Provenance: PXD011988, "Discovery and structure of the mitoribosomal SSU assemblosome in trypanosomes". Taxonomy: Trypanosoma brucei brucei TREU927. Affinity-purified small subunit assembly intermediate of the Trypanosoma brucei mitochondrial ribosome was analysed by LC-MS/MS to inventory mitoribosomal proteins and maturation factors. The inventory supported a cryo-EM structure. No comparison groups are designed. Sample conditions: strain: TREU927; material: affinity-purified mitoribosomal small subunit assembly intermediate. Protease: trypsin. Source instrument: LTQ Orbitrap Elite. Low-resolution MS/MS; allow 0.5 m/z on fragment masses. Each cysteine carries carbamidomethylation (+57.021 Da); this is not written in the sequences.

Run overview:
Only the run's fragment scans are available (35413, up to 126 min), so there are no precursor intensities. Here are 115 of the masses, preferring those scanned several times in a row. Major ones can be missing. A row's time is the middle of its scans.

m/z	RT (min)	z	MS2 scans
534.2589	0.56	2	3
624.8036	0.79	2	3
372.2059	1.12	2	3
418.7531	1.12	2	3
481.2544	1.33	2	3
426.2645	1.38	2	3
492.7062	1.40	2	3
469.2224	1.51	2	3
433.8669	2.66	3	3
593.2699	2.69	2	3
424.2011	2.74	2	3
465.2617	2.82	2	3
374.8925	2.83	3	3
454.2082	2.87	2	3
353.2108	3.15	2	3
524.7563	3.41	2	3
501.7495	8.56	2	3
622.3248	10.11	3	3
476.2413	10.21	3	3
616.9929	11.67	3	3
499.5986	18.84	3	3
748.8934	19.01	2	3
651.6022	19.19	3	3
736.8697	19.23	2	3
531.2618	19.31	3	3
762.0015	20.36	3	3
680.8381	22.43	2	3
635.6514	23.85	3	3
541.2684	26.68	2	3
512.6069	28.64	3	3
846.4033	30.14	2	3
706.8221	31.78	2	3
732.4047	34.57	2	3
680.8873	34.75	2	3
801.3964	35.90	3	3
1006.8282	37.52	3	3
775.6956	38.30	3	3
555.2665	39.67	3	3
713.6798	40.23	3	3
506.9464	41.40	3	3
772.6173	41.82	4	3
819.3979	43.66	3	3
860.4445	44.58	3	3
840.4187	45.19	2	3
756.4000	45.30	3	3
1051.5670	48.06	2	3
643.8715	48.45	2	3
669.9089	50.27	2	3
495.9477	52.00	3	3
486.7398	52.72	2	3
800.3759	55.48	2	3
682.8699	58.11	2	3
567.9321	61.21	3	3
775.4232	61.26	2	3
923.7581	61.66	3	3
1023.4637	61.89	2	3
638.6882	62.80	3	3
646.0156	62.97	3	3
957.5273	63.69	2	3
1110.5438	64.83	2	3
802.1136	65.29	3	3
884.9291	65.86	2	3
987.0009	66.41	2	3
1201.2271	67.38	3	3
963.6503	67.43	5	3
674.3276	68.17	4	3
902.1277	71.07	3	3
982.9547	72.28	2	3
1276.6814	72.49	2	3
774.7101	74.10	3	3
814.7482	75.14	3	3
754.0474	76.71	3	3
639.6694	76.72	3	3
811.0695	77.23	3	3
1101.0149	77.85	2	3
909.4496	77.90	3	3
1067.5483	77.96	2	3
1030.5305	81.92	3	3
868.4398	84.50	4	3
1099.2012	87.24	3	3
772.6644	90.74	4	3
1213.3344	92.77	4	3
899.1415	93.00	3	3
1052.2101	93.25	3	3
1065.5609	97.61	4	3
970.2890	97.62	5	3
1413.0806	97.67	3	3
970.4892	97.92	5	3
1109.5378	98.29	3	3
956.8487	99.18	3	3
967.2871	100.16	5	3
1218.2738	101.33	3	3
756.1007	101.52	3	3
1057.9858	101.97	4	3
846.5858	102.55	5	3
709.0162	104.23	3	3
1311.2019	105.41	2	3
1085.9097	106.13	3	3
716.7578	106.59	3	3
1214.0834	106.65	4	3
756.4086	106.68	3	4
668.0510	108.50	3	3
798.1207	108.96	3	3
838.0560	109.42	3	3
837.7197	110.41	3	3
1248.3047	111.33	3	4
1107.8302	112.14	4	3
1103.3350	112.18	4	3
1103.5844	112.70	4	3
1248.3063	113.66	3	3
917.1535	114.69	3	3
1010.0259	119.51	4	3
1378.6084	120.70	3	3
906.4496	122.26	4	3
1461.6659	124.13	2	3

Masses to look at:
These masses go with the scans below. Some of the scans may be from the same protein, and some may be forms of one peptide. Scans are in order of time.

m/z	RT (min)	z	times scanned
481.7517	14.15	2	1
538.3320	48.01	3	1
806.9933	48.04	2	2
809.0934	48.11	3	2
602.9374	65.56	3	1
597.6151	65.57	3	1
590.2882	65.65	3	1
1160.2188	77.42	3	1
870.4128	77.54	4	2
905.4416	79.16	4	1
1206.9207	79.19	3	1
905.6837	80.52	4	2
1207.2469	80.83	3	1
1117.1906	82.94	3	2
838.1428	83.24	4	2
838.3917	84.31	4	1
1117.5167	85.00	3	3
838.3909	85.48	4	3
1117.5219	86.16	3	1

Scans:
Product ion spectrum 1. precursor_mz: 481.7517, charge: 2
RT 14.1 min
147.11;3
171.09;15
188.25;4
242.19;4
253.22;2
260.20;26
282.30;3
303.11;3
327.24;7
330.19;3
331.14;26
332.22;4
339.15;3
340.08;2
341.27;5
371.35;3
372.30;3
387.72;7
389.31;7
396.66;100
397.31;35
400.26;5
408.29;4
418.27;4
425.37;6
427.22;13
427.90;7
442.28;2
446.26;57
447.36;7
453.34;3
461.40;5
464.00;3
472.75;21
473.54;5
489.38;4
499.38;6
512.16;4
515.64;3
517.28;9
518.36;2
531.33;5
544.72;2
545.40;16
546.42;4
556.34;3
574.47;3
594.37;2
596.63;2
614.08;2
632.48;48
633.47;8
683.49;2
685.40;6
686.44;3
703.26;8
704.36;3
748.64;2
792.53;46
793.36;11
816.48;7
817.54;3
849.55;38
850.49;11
Possible peptides:
* LGCSVGELK - 0.99
Protein: LysM domain-containing protein (Tb05.45E22.300, Q57Z45)
Assignments: y1 147.11; b2 171.09; y2-H2O 242.19; y2 260.20; a3 303.11; b3 331.14; y3-H2O 371.35; y3 389.31; y7^2+ 396.66; b4-H2O 400.26; b4 418.27; y4 446.26; y4 M+1 447.36; p-H2O^2+ 472.75; b5 517.28; b5 M+1 518.36; y5 545.40; y5 M+1 546.42; b6-H2O 556.34; y6 632.48; y6 M+1 633.47; b7-H2O 685.40; b7-H2O M+1 686.44; b7 703.26; b7 M+1 704.36; y7 792.53; y7 M+1 793.36; b8 816.48; b8 M+1 817.54; y8 849.55; y8 M+1 850.49

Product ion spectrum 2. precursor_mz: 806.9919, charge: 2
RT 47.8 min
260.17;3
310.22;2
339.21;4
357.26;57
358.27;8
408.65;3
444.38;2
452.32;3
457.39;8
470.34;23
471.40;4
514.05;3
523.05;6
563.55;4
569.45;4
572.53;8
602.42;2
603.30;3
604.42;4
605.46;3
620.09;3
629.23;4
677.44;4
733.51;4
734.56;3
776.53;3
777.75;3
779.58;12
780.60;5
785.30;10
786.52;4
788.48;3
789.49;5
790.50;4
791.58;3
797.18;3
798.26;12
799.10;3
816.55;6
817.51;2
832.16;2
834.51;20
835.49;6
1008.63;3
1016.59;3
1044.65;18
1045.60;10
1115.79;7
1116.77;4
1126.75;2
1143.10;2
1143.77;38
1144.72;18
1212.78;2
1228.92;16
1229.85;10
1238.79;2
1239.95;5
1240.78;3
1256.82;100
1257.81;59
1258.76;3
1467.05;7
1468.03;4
Possible peptides:
* RLTSFGATPLVLPLK - 0.99
Protein: LysM domain-containing protein (Tb05.45E22.300, Q57Z45)
Assignments: y2 260.17; y3-H2O 339.21; y3 357.26; y3 M+1 358.27; y4-H2O 452.32; y4 470.34; y4 M+1 471.40; y5 569.45; b11^2+ 572.53; b7 733.51; y7 779.58; y7 M+1 780.60; p-H2O^2+ 798.26; b8-H2O 816.55; b8 834.51; b8 M+1 835.49; y10 1008.63; b10 1044.65; b10 M+1 1045.60; a11 1115.79; b11-NH3 1126.75; b11 1143.77; b11 M+1 1144.72; b12-H2O 1238.79; b12 1256.82; b12 M+1 1257.81; b14 1467.05; b14 M+1 1468.03

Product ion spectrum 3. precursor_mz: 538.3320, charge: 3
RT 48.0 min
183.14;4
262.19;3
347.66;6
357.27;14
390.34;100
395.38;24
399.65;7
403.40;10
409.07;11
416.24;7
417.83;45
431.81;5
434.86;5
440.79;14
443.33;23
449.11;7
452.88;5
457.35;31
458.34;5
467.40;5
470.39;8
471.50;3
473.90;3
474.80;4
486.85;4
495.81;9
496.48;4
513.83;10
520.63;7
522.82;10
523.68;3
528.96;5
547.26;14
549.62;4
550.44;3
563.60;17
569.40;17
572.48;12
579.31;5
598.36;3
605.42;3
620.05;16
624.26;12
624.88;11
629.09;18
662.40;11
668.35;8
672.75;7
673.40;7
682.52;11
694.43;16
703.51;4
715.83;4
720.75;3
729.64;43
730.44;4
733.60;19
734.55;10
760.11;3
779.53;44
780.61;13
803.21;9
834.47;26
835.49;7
The same neutral mass as scan 2, at another charge and at about the same time. Recurring here: that scan's b8, b11^2+, y3, y4, y5 and y7.
Possible peptides:
* RLTSFGATPLVLPLK - 0.99
Protein: LysM domain-containing protein (Tb05.45E22.300, Q57Z45)
Assignments: y3 357.27; y7^2+ 390.34; b8^2+ 417.83; y8^2+ 440.79; b9-H2O^2+ 457.35; y4 470.39; y4 M+1 471.50; y10-H2O^2+ 495.81; b10-H2O^2+ 513.83; b10^2+ 522.82; b11-H2O^2+ 563.60; y5 569.40; b11^2+ 572.48; b5 605.42; b12-H2O^2+ 620.05; b12^2+ 629.09; b6 662.40; y6 682.52; y7 779.53; y7 M+1 780.61; b8 834.47; b8 M+1 835.49

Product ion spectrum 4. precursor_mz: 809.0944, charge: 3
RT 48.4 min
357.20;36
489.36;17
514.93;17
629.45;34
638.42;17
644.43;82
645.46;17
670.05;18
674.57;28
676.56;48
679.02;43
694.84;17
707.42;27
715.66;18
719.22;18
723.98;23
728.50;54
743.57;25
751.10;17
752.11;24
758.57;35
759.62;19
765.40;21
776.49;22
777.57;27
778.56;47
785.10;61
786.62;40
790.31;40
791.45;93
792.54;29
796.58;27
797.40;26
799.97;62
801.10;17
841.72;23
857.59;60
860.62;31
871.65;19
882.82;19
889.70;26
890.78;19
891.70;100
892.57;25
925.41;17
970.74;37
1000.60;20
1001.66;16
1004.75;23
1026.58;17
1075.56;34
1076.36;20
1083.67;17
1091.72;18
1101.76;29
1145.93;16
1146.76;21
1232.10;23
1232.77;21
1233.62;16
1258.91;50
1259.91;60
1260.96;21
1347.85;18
Possible peptides:
* DANAERETIEAGVVINVPVTATR - 0.90
Protein: LysM domain-containing protein (Tb05.45E22.300, Q57Z45)
Assignments: b12^2+ 629.45; y6 644.43; y6 M+1 645.46; b13-H2O^2+ 670.05; b13^2+ 679.02; b14^2+ 728.50; y7 743.57; b15^2+ 785.10; b7 786.62; y8 857.59; b17^2+ 891.70; y9 970.74; b9 1000.60; b9 M+1 1001.66; b21^2+ 1075.56

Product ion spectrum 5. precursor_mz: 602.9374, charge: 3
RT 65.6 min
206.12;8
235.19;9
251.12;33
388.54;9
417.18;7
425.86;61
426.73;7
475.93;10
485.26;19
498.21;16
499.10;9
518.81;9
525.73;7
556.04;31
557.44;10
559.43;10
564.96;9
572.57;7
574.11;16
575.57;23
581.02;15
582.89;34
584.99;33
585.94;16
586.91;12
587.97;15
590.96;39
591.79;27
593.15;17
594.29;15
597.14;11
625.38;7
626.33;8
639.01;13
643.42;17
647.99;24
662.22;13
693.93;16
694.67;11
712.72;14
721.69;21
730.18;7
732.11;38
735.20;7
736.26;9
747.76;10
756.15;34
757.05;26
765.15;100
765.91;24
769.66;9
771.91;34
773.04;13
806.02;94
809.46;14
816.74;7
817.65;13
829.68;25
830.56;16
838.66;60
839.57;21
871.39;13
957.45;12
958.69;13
Possible peptides: not identified

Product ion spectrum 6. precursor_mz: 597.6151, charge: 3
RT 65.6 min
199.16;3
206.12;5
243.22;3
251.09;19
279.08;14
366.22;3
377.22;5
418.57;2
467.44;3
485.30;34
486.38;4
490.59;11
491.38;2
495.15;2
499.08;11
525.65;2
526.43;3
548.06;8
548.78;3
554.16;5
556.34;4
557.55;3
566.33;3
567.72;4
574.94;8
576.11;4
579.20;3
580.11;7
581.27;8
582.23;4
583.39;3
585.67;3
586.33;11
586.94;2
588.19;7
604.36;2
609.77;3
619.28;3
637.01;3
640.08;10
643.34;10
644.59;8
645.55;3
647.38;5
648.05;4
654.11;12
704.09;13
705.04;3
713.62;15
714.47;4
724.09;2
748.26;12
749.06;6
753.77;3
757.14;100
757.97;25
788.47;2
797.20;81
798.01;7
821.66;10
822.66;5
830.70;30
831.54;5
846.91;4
Possible peptides:
* MFSFALDWQSAPVNR with a sodium ion in place of a proton (+21.982 Da); the site is not settled - 0.90
Protein: LysM domain-containing protein (Tb05.45E22.300, Q57Z45)
Assignments: a2 251.09; b2 279.08; b3 366.22; y4 485.30; y4 M+1 486.38; b4-H2O 495.15; y9^2+ 548.06; y5 556.34; b9^2+ 574.94; y10^2+ 604.36; y11^2+ 640.08; y6 643.34; b11^2+ 654.11; y12^2+ 713.62; y13^2+ 757.14; y14^2+ 830.70

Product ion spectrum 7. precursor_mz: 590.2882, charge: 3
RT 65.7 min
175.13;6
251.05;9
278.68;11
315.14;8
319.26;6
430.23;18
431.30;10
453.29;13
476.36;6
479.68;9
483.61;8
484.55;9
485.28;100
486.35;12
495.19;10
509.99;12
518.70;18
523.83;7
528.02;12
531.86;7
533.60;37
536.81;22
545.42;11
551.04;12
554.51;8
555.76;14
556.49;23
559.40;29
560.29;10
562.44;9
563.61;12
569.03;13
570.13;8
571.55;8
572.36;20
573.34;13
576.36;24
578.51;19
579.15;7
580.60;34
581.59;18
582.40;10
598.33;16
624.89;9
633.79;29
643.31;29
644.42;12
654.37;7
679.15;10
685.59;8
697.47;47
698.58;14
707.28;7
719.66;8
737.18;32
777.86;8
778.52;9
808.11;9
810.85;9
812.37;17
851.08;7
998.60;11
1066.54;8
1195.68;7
Compared with scan 6, the neutral mass is about 21.98 Da lighter. Shared peaks include scan 6's y4, y5 and y6. Moved by the same mass, divided by the ion's charge: scan 6's b9^2+ to 563.61, y9^2+ to 536.81.
Possible peptides:
* MFSFALDWQSAPVNR - 0.99
Protein: LysM domain-containing protein (Tb05.45E22.300, Q57Z45)
Assignments: y1 175.13; a2 251.05; y5^2+ 278.68; y8^2+ 479.68; y4 485.28; y4 M+1 486.35; b4-H2O 495.19; y9^2+ 536.81; y5 556.49; b9^2+ 563.61; b10-H2O^2+ 598.33; b11-H2O^2+ 633.79; y6 643.31; y6 M+1 644.42; b6 697.47; b6 M+1 698.58; b7 812.37; b8 998.60; b10-H2O 1195.68

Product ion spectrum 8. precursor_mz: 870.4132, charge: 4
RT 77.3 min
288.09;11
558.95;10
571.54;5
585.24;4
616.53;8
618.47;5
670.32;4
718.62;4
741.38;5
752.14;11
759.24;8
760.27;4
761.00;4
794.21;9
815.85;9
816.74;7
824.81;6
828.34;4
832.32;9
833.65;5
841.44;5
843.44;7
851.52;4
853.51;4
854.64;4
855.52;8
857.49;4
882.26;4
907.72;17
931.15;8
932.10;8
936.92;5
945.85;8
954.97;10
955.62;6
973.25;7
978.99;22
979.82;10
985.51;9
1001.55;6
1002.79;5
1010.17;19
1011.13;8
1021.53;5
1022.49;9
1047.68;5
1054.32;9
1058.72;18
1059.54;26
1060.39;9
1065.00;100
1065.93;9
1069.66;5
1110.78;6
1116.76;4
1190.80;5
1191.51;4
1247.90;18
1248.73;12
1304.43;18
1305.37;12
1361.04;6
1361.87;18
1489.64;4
Possible peptides:
* TWEEAAAILDCTVEELQQCN(+0.98)GHAALTYQKK - 0.80
Protein: LysM domain-containing protein (Tb05.45E22.300, Q57Z45), if the peptide is right
Assignments: b2 288.09; y10^2+ 558.95; y11^2+ 616.53; b6-H2O 670.32; b7-H2O 741.38; b7 759.24; b7 M+1 760.27; y21^3+ 832.32; y7 851.52; y23^3+ or b16-H2O^2+ 907.72; y24^3+ 931.15; y16^2+ 945.85; y25^3+ 954.97; b9 985.51; y17^2+ 1010.17; y9 or y18^2+ 1059.54; y28^3+ 1065.00; y10 1116.76; y21^2+ 1247.90; y22^2+ 1304.43

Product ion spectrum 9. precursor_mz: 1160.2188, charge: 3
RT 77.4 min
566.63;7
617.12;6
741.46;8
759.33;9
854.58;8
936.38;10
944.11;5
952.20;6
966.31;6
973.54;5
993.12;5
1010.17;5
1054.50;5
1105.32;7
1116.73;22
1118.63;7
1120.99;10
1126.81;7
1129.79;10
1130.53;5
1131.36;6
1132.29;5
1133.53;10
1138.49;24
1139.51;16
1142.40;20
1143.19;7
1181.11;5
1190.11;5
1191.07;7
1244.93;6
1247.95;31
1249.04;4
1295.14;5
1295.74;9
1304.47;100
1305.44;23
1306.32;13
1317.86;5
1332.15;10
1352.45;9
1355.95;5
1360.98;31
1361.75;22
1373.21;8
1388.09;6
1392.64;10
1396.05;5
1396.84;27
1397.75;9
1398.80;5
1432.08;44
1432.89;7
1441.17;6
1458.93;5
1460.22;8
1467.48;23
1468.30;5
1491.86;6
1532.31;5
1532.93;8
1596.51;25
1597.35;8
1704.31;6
Possible peptides:
* TWEEAAAILDCTVEELQQCN(+0.98)GHAALTYQKK - 0.80
Protein: LysM domain-containing protein (Tb05.45E22.300, Q57Z45), if the peptide is right
Assignments: b7-H2O 741.46; b7 759.33; b8-H2O 854.58; y17^2+ 1010.17; y10 1116.73; y29^3+ 1126.81; y20^2+ 1190.11; y21^2+ 1247.95; y22^2+ 1304.47; y23^2+ 1360.98; y25^2+ 1432.08; y26^2+ 1467.48; y28^2+ 1596.51

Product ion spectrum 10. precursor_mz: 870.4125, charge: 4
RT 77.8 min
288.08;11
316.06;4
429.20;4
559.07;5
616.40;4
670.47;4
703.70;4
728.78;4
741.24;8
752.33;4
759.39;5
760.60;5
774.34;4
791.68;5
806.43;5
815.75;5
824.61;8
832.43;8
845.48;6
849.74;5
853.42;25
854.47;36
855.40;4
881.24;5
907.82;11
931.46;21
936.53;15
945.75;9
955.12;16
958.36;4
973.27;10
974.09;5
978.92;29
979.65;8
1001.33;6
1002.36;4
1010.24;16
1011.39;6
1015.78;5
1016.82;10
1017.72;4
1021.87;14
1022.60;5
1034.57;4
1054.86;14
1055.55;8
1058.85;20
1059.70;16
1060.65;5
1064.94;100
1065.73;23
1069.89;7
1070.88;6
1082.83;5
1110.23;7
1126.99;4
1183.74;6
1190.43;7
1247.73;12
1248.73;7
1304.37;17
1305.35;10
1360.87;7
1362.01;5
Possible peptides:
* TWEEAAAILDCTVEELQQCN(+0.98)GHAALTYQKK - 0.45
* TWEEAAAILDCTVEELQQCNGHAALTYQ(+0.98)KK - 0.15
Protein: LysM domain-containing protein (Tb05.45E22.300, Q57Z45), if the peptide is right
Assignments, taking the likeliest candidate: b2 288.08; y11^2+ 616.40; b7-H2O 741.24; b7 759.39; y14^2+ 824.61; y21^3+ 832.43; b8-H2O 854.47; b8-H2O M+1 855.40; y15^2+ 881.24; y24^3+ 931.46; y16-H2O^2+ 936.53; y16^2+ 945.75; y25^3+ 955.12; y26^3+ 978.92; y17^2+ 1010.24; y27^3+ 1021.87; y28^3+ 1064.94; y19^2+ 1110.23; y21^2+ 1247.73; y22^2+ 1304.37; y23^2+ 1360.87

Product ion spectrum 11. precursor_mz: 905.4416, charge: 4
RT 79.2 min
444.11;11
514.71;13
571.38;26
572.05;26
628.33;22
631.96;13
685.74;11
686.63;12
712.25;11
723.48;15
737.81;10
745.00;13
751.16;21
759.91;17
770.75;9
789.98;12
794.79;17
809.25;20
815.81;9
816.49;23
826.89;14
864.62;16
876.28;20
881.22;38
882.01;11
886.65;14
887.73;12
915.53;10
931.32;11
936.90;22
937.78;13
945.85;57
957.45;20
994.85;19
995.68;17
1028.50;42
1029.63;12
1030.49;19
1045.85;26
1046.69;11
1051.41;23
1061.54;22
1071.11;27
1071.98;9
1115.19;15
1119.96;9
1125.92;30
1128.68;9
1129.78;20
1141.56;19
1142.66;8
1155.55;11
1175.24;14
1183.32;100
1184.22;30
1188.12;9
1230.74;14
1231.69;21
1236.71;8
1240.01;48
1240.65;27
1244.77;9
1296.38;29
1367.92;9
Possible peptides:
* IRTWEEAAAILDCTVEELQQCNGHAALTYQK - 0.99
Protein: LysM domain-containing protein (Tb05.45E22.300, Q57Z45)
Assignments: b10^2+ 571.38; y11^2+ 631.96; y6 723.48; y22^3+ 864.62; y15^2+ 881.22; y8 931.32; y16^2+ 945.85; b8 957.45; b17^2+ or y17^2+ 994.85; b9 1028.50; b9 M+1 1029.63; y18^2+ 1045.85; b18^2+ 1051.41; b19^2+ 1115.19; b10 1141.56; b10 M+1 1142.66; y20^2+ 1183.32; b11-H2O 1236.71; y21^2+ 1240.01; y22^2+ 1296.38

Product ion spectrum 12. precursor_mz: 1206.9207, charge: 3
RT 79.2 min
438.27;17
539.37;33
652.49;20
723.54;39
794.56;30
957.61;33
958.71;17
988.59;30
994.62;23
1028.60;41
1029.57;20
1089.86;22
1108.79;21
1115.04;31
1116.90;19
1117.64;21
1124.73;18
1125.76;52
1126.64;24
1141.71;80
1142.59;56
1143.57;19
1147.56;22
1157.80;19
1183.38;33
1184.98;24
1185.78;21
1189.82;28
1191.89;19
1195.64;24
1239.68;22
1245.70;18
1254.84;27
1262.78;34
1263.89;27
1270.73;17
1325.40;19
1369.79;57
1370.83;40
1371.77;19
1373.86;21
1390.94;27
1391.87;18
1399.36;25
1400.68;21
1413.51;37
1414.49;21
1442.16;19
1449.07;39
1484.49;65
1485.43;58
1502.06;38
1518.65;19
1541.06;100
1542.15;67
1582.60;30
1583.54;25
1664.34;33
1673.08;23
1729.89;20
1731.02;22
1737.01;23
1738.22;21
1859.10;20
Same neutral mass as scan 11, in a different charge state and at about the same time. Recurring here: scan 11's b8, b9, b10, b19^2+, y6, y20^2+ and y21^2+.
Possible peptides:
* IRTWEEAAAILDCTVEELQQCNGHAALTYQK - 0.99
Protein: LysM domain-containing protein (Tb05.45E22.300, Q57Z45)
Assignments: y3 438.27; y4 539.37; y5 652.49; y6 723.54; y7 794.56; b8 957.61; b8 M+1 958.71; y9 988.59; b17^2+ 994.62; b9 1028.60; b9 M+1 1029.57; b19^2+ 1115.04; b10-NH3 1124.73; y19^2+ 1125.76; b10 1141.71; b10 M+1 1142.59; y20^2+ 1183.38; y21^2+ 1239.68; y11-NH3 1245.70; b11 1254.84; y11 1262.78; y11 M+1 1263.89; b12 1369.79; b12 M+1 1370.83; b24^2+ 1413.51; b25^2+ 1449.07; b26^2+ 1484.49; b27^2+ 1541.06; b28-H2O^2+ 1582.60; b29^2+ 1673.08; b15 1729.89; b15 M+1 1731.02; b30^2+ 1737.01; b16 1859.10

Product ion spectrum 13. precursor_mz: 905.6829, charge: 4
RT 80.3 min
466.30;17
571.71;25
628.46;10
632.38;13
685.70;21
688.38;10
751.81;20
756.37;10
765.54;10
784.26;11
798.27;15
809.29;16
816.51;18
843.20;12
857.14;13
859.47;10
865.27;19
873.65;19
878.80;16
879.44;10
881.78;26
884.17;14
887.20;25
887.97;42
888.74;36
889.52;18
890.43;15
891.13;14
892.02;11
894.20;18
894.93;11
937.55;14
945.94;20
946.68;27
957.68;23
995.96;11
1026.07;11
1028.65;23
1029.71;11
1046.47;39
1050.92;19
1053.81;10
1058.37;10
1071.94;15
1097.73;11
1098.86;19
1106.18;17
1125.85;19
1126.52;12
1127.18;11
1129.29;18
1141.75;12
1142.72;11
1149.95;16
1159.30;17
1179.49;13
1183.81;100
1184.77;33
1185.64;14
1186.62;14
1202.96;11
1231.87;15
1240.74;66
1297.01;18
Compared with scan 12, the neutral mass is about 0.96 Da heavier. Recurring here: scan 12's b9, b10 and y20^2+.
Possible peptides:
* IRTWEEAAAILDCTVEELQQCN(+0.98)GHAALTYQK - 0.70
Protein: LysM domain-containing protein (Tb05.45E22.300, Q57Z45), if the peptide is right
Assignments: b13^2+ 765.54; y15^2+ 881.78; y16^2+ 945.94; b9 1028.65; b9 M+1 1029.71; y18^2+ 1046.47; b18^2+ 1050.92; b10 1141.75; b10 M+1 1142.72; y20^2+ 1183.81

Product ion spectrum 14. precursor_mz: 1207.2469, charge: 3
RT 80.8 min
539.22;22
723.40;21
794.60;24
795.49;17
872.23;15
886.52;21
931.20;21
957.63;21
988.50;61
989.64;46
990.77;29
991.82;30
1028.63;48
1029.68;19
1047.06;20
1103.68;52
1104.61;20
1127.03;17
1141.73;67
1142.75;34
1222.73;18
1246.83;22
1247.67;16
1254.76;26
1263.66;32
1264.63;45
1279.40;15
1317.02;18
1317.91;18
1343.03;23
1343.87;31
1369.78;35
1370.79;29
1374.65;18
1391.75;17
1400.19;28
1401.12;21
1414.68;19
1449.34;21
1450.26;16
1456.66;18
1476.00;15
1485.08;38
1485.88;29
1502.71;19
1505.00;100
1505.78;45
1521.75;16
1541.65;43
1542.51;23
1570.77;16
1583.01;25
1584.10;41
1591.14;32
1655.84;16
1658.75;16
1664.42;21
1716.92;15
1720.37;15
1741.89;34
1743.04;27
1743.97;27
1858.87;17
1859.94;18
Relative to scan 12, this peptide measures about 0.98 Da heavier. The peaks in common include that scan's b11, b12, b16, b25^2+, y4, y6, y7 and y9.
Possible peptides:
* IRTWEEAAAILDCTVEELQQCN(+0.98)GHAALTYQK - 0.95
Protein: LysM domain-containing protein (Tb05.45E22.300, Q57Z45)
Assignments: y4 539.22; y6 723.40; y7 794.60; b7 886.52; b8 957.63; y9 988.50; y9 M+1 989.64; b9 1028.63; b9 M+1 1029.68; y10 1103.68; y10 M+1 1104.61; b10 1141.73; b10 M+1 1142.75; b11 1254.76; y11 1263.66; b22^2+ 1317.02; b12 1369.78; b12 M+1 1370.79; y12-NH3 1374.65; y12 1391.75; b25^2+ 1449.34; b26^2+ 1485.08; y13-NH3 1502.71; b27^2+ 1541.65; b28-H2O^2+ 1583.01; b29-H2O^2+ 1664.42; b16 1858.87; b16 M+1 1859.94

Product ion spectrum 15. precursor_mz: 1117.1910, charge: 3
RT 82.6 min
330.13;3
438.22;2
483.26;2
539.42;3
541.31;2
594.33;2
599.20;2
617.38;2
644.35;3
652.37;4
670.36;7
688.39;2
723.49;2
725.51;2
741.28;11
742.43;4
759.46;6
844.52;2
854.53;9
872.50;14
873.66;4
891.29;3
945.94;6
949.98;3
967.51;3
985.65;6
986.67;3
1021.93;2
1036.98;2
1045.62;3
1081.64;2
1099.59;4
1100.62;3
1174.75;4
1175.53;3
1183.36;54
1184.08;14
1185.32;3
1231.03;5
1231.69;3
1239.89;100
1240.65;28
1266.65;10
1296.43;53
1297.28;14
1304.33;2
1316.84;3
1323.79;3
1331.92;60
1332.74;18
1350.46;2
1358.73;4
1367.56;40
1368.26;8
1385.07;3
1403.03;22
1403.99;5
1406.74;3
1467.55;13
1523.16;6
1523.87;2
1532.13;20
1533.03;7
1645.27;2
Compared with scan 11, this peptide measures about 269.19 Da lighter. The peaks in common include that scan's y6, y18^2+, y20^2+, y21^2+ and y22^2+. Moved by the same mass: that scan's b8 to 688.39 (b6 here), b9 to 759.46 (b7 here), b10 to 872.50 (b8 here).
Possible peptides:
* TWEEAAAILDCTVEELQQCNGHAALTYQK - 0.99
Protein: LysM domain-containing protein (Tb05.45E22.300, Q57Z45)
Assignments: y3 438.22; y4 539.42; b5 617.38; y5 652.37; b6-H2O 670.36; b6 688.39; y6 723.49; b7-H2O 741.28; b7-H2O M+1 742.43; b7 759.46; a8 844.52; b8-H2O 854.53; b8 872.50; b8 M+1 873.66; b9-H2O 967.51; b9 985.65; b9 M+1 986.67; y18^2+ 1045.62; y20^2+ 1183.36; y21^2+ 1239.89; y22^2+ 1296.43; y23^2+ 1331.92; y24^2+ 1367.56; y25^2+ 1403.03; y26^2+ 1467.55; y27^2+ 1532.13

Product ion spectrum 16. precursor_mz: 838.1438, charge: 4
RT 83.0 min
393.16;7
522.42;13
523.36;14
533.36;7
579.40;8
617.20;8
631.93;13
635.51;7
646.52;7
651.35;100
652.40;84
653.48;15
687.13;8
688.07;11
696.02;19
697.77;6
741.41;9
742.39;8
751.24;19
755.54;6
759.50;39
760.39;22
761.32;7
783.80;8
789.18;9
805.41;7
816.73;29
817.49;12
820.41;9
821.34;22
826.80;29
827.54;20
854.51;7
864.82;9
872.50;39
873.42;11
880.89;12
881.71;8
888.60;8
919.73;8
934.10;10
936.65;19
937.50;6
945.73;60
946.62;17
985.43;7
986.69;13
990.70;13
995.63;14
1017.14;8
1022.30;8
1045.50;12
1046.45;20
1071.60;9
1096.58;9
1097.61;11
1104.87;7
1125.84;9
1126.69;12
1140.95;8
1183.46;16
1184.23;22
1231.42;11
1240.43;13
Same neutral mass as scan 15, in a different charge state and at about the same time. Shared peaks include scan 15's b5, b7, b8, b9, y18^2+ and y20^2+.
Possible peptides:
* TWEEAAAILDCTVEELQQCNGHAALTYQK - 0.90
Protein: LysM domain-containing protein (Tb05.45E22.300, Q57Z45)
Assignments: b5 617.20; y11^2+ 631.93; y5-NH3 635.51; y12^2+ 696.02; b7-H2O 741.41; b7 759.50; b7 M+1 760.39; y14^2+ 816.73; b8-H2O 854.51; y22^3+ 864.82; b8 872.50; b8 M+1 873.42; y15^2+ 880.89; y16^2+ 945.73; b9 985.43; y18^2+ 1045.50; y19^2+ 1125.84; y20^2+ 1183.46

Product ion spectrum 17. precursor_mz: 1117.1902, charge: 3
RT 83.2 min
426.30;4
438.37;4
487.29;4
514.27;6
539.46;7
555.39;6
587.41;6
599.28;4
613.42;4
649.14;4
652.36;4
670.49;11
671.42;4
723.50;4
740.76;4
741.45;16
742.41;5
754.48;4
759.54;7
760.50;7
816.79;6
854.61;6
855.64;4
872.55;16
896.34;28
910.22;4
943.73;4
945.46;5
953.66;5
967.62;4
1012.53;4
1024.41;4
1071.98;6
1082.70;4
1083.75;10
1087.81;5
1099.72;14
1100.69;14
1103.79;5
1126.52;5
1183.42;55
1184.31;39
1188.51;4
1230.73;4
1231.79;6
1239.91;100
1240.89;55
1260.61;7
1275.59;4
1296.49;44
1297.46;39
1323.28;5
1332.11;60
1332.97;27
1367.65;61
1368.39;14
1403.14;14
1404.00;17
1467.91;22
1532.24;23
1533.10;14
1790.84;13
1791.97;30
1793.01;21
Same precursor as scan 15. Recurring here: scan 15's y4, y5, y6, y20^2+, y21^2+, y22^2+, y23^2+ and y25^2+.
Possible peptides:
* TWEEAAAILDCTVEELQQCNGHAALTYQK - 0.90
Protein: LysM domain-containing protein (Tb05.45E22.300, Q57Z45)
Assignments: y3 438.37; y4 539.46; b5-H2O 599.28; y5 652.36; y6 723.50; b7-H2O 741.45; b7-H2O M+1 742.41; b8 872.55; y16^2+ 945.46; b9-H2O 967.62; y28^3+ 1083.75; y20^2+ 1183.42; y21-H2O^2+ 1230.73; y21^2+ 1239.91; b11 1260.61; y22^2+ 1296.49; y23^2+ 1332.11; y25^2+ 1403.14

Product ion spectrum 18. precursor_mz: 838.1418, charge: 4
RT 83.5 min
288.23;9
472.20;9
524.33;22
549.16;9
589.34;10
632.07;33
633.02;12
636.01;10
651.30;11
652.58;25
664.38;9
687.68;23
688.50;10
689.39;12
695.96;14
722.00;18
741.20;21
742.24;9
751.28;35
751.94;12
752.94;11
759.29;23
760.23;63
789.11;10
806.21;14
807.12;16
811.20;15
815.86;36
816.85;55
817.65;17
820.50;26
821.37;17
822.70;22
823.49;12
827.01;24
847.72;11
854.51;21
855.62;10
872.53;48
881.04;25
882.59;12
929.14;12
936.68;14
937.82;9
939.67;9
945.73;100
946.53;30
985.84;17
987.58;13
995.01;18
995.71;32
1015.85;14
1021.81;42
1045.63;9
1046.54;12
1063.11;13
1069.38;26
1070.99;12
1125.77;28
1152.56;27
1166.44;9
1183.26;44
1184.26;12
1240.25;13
Same precursor as scan 16. The peaks in common include that scan's y11^2+, y12^2+, y14^2+, y15^2+, y16^2+, y18^2+, y19^2+ and y20^2+.
Possible peptides:
* TWEEAAAILDCTVEELQQCNGHAALTYQK - 0.99
Protein: LysM domain-containing protein (Tb05.45E22.300, Q57Z45)
Assignments: b2 288.23; y11^2+ 632.07; y5 652.58; y12^2+ 695.96; b7 759.29; y13^2+ 760.23; y14^2+ 816.85; y21^3+ 827.01; b8-H2O 854.51; b8-H2O M+1 855.62; b8 872.53; y15^2+ 881.04; y16^2+ 945.73; y17^2+ 995.01; y27^3+ 1021.81; y18^2+ 1045.63; y19^2+ 1125.77; y20^2+ 1183.26

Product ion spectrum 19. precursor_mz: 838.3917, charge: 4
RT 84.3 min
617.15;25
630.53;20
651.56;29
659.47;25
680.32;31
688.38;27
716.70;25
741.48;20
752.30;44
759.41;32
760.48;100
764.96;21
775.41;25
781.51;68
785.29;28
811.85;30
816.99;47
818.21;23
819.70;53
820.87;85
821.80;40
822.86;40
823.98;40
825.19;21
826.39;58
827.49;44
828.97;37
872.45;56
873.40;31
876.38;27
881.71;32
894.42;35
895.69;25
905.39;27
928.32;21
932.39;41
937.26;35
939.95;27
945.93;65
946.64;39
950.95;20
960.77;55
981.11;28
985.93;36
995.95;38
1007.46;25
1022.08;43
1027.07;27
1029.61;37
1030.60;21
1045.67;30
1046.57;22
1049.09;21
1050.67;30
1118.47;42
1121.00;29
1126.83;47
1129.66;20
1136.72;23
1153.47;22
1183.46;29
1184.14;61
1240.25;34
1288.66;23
Against scan 15, the neutral mass is about 0.99 Da heavier. Shared peaks include that scan's b5, b6, b7, b8, y20^2+ and y21^2+.
Possible peptides:
* TWEEAAAILDCTVEELQQCN(+0.98)GHAALTYQK - 0.65
* TWEEAAAILDCTVEELQ(+0.98)QCNGHAALTYQK - 0.10
* TWEEAAAILDCTVEELQQCNGHAALTYQ(+0.98)K - 0.05
Protein: LysM domain-containing protein (Tb05.45E22.300, Q57Z45)
Assignments, taking the likeliest candidate: b5 617.15; b6 688.38; b7 759.41; y14^2+ 816.99; b8 872.45; b8 M+1 873.40; y15^2+ 881.71; y16^2+ 945.93; y17^2+ 995.95; y27^3+ 1022.08; y20^2+ 1183.46; y21^2+ 1240.25

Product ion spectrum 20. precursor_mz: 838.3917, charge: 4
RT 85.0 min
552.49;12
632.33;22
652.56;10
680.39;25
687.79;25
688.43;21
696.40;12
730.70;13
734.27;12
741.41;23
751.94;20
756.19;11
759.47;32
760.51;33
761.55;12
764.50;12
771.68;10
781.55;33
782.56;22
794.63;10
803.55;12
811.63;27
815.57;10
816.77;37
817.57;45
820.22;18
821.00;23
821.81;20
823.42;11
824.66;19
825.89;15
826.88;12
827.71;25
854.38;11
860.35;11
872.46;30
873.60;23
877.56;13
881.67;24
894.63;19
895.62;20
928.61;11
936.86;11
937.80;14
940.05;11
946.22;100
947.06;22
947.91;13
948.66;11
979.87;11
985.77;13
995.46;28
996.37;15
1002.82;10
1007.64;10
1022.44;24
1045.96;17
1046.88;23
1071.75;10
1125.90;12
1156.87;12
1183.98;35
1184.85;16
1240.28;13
Compared with scan 15, the neutral mass is about 0.99 Da heavier. Recurring here: that scan's b6, b7, b8, y5 and y21^2+.
Possible peptides:
* TWEEAAAILDCTVEELQQCN(+0.98)GHAALTYQK - 0.90
Protein: LysM domain-containing protein (Tb05.45E22.300, Q57Z45)
Assignments: y5 652.56; b6 688.43; b7-H2O 741.41; b7 759.47; y13^2+ 760.51; y7 794.63; y14^2+ 816.77; b8 872.46; y15^2+ 881.67; y16^2+ 946.22; y17^2+ 995.46; y20^2+ 1183.98; y21^2+ 1240.28

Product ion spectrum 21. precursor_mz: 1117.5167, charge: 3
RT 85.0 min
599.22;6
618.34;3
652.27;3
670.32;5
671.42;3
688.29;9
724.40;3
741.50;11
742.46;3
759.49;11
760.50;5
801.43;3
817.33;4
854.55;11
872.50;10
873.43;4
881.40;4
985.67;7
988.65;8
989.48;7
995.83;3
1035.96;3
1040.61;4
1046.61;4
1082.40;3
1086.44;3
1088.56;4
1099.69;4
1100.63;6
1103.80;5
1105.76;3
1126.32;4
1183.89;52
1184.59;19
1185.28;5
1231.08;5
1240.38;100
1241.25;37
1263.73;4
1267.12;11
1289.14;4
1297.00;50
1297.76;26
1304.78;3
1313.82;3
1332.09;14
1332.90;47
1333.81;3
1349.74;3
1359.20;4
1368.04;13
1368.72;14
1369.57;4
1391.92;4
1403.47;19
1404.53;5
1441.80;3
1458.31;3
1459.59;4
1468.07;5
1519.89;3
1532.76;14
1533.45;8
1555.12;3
The same neutral mass as scan 20, in a different charge state and at about the same time. The peaks in common include that scan's b6, b7, b8, y20^2+ and y21^2+.
Possible peptides:
* TWEEAAAILDCTVEELQQCN(+0.98)GHAALTYQK - 0.55
* TWEEAAAILDCTVEELQQCNGHAALTYQ(+0.98)K - 0.15
Protein: LysM domain-containing protein (Tb05.45E22.300, Q57Z45), if the peptide is right
Assignments, taking the likeliest candidate: b6 688.29; b7-H2O 741.50; b7-H2O M+1 742.46; b7 759.49; b8-H2O 854.55; b8 872.50; b8 M+1 873.43; b9 985.67; y9 988.65; b10 1100.63; y19^2+ 1126.32; y20^2+ 1183.89; y21^2+ 1240.38; y11 1263.73; y22^2+ 1297.00; y23^2+ 1332.09; y24^2+ 1368.04; y25^2+ 1403.47; y13 1519.89

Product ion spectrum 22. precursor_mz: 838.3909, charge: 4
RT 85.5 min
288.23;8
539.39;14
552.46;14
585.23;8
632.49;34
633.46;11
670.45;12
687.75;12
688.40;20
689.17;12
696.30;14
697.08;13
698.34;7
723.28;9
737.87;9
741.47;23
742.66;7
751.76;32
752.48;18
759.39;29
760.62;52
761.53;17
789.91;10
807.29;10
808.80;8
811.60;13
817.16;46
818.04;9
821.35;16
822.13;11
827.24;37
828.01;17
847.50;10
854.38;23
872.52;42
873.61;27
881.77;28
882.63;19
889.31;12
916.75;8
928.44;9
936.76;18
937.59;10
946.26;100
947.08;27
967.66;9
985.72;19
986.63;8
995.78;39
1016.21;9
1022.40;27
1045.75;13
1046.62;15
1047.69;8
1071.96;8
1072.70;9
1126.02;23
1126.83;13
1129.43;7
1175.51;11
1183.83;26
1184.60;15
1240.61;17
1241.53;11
Same precursor as scan 20. Recurring here: that scan's b7, b8, y13^2+, y14^2+, y15^2+, y16^2+, y17^2+ and y20^2+.
Possible peptides:
* TWEEAAAILDCTVEELQQCN(+0.98)GHAALTYQK - 0.90
Protein: LysM domain-containing protein (Tb05.45E22.300, Q57Z45)
Assignments: b2 288.23; y4 539.39; y10^2+ 552.46; y11^2+ 632.49; b6-H2O 670.45; b6 688.40; b7-H2O 741.47; b7-H2O M+1 742.66; b7 759.39; y13^2+ 760.62; y14^2+ 817.16; y21^3+ 827.24; b8 872.52; b8 M+1 873.61; y15^2+ 881.77; b16^2+ 916.75; y16^2+ 946.26; b9-H2O 967.66; b9 985.72; y17^2+ 995.78; y19^2+ 1126.02; y20^2+ 1183.83

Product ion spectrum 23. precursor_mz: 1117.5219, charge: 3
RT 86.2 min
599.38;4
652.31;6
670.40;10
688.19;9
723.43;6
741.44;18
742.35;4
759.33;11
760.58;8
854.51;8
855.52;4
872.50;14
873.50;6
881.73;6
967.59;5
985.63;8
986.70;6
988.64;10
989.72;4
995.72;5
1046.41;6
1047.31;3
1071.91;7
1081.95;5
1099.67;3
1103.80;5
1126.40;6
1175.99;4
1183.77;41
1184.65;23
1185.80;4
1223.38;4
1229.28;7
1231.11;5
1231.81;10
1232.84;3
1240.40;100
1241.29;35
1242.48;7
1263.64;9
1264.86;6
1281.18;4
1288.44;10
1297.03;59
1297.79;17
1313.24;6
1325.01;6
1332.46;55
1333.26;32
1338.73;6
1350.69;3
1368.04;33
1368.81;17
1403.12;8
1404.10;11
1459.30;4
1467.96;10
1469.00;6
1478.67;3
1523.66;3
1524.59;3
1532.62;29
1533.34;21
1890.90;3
The same neutral mass as scan 20, in a different charge state. Shared peaks include scan 20's b6, b7, b8, y5, y17^2+, y20^2+ and y21^2+.
Possible peptides:
* TWEEAAAILDCTVEELQQCN(+0.98)GHAALTYQK - 0.85
Protein: LysM domain-containing protein (Tb05.45E22.300, Q57Z45)
Assignments: b5-H2O 599.38; y5 652.31; b6-H2O 670.40; b6 688.19; y6 723.43; b7-H2O 741.44; b7-H2O M+1 742.35; b7 759.33; b8-H2O 854.51; b8-H2O M+1 855.52; b8 872.50; b8 M+1 873.50; b9-H2O 967.59; b9 985.63; b9 M+1 986.70; y9 988.64; y9 M+1 989.72; y17^2+ 995.72; y20^2+ 1183.77; y21-H2O^2+ 1231.11; y21-NH3^2+ 1231.81; y21^2+ 1240.40; y11 1263.64; y22^2+ 1297.03; y23^2+ 1332.46; y24^2+ 1368.04; y25^2+ 1403.12; y26^2+ 1467.96; y27^2+ 1532.62; y16 1890.90

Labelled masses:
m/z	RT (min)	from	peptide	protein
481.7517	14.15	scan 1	LGCSVGELK	Tb05.45E22.300
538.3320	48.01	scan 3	RLTSFGATPLVLPLK	Tb05.45E22.300
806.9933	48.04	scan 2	RLTSFGATPLVLPLK	Tb05.45E22.300
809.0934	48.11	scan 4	DANAERETIEAGVVINVPVTATR	Tb05.45E22.300
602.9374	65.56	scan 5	unknown	-
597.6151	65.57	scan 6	MFSFALDWQSAPVNR, carrying a sodium ion in place of a proton (+21.982 Da) at an undetermined site	Tb05.45E22.300
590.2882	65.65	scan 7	MFSFALDWQSAPVNR	Tb05.45E22.300
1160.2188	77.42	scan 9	TWEEAAAILDCTVEELQQCN(+0.98)GHAALTYQKK (uncertain)	Tb05.45E22.300, if the peptide is right
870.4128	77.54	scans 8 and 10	TWEEAAAILDCTVEELQQCN(+0.98)GHAALTYQKK (uncertain)	Tb05.45E22.300, if the peptide is right
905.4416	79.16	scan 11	IRTWEEAAAILDCTVEELQQCNGHAALTYQK	Tb05.45E22.300
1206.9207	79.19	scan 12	IRTWEEAAAILDCTVEELQQCNGHAALTYQK	Tb05.45E22.300
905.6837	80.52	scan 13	IRTWEEAAAILDCTVEELQQCN(+0.98)GHAALTYQK (uncertain)	Tb05.45E22.300, if the peptide is right
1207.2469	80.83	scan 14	IRTWEEAAAILDCTVEELQQCN(+0.98)GHAALTYQK	Tb05.45E22.300
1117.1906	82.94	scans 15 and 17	TWEEAAAILDCTVEELQQCNGHAALTYQK	Tb05.45E22.300
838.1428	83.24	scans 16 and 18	TWEEAAAILDCTVEELQQCNGHAALTYQK	Tb05.45E22.300
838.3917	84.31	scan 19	TWEEAAAILDCTVEELQQCN(+0.98)GHAALTYQK (site uncertain)	Tb05.45E22.300
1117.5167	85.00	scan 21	TWEEAAAILDCTVEELQQCN(+0.98)GHAALTYQK (uncertain)	Tb05.45E22.300, if the peptide is right
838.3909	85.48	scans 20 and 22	TWEEAAAILDCTVEELQQCN(+0.98)GHAALTYQK	Tb05.45E22.300
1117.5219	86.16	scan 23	TWEEAAAILDCTVEELQQCN(+0.98)GHAALTYQK	Tb05.45E22.300

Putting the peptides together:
- Scans 1, 2, 3, 4, 6, 7, 11, 12, 14, 15, 16, 17, 18, 19, 20, 22 and 23: 6 peptides of LysM domain-containing protein (Tb05.45E22.300, Q57Z45). These scans cover residues 463-477, 496-542 and 552-582 of its 817 residues. Scans 8, 9, 10, 13 and 21 may belong here too.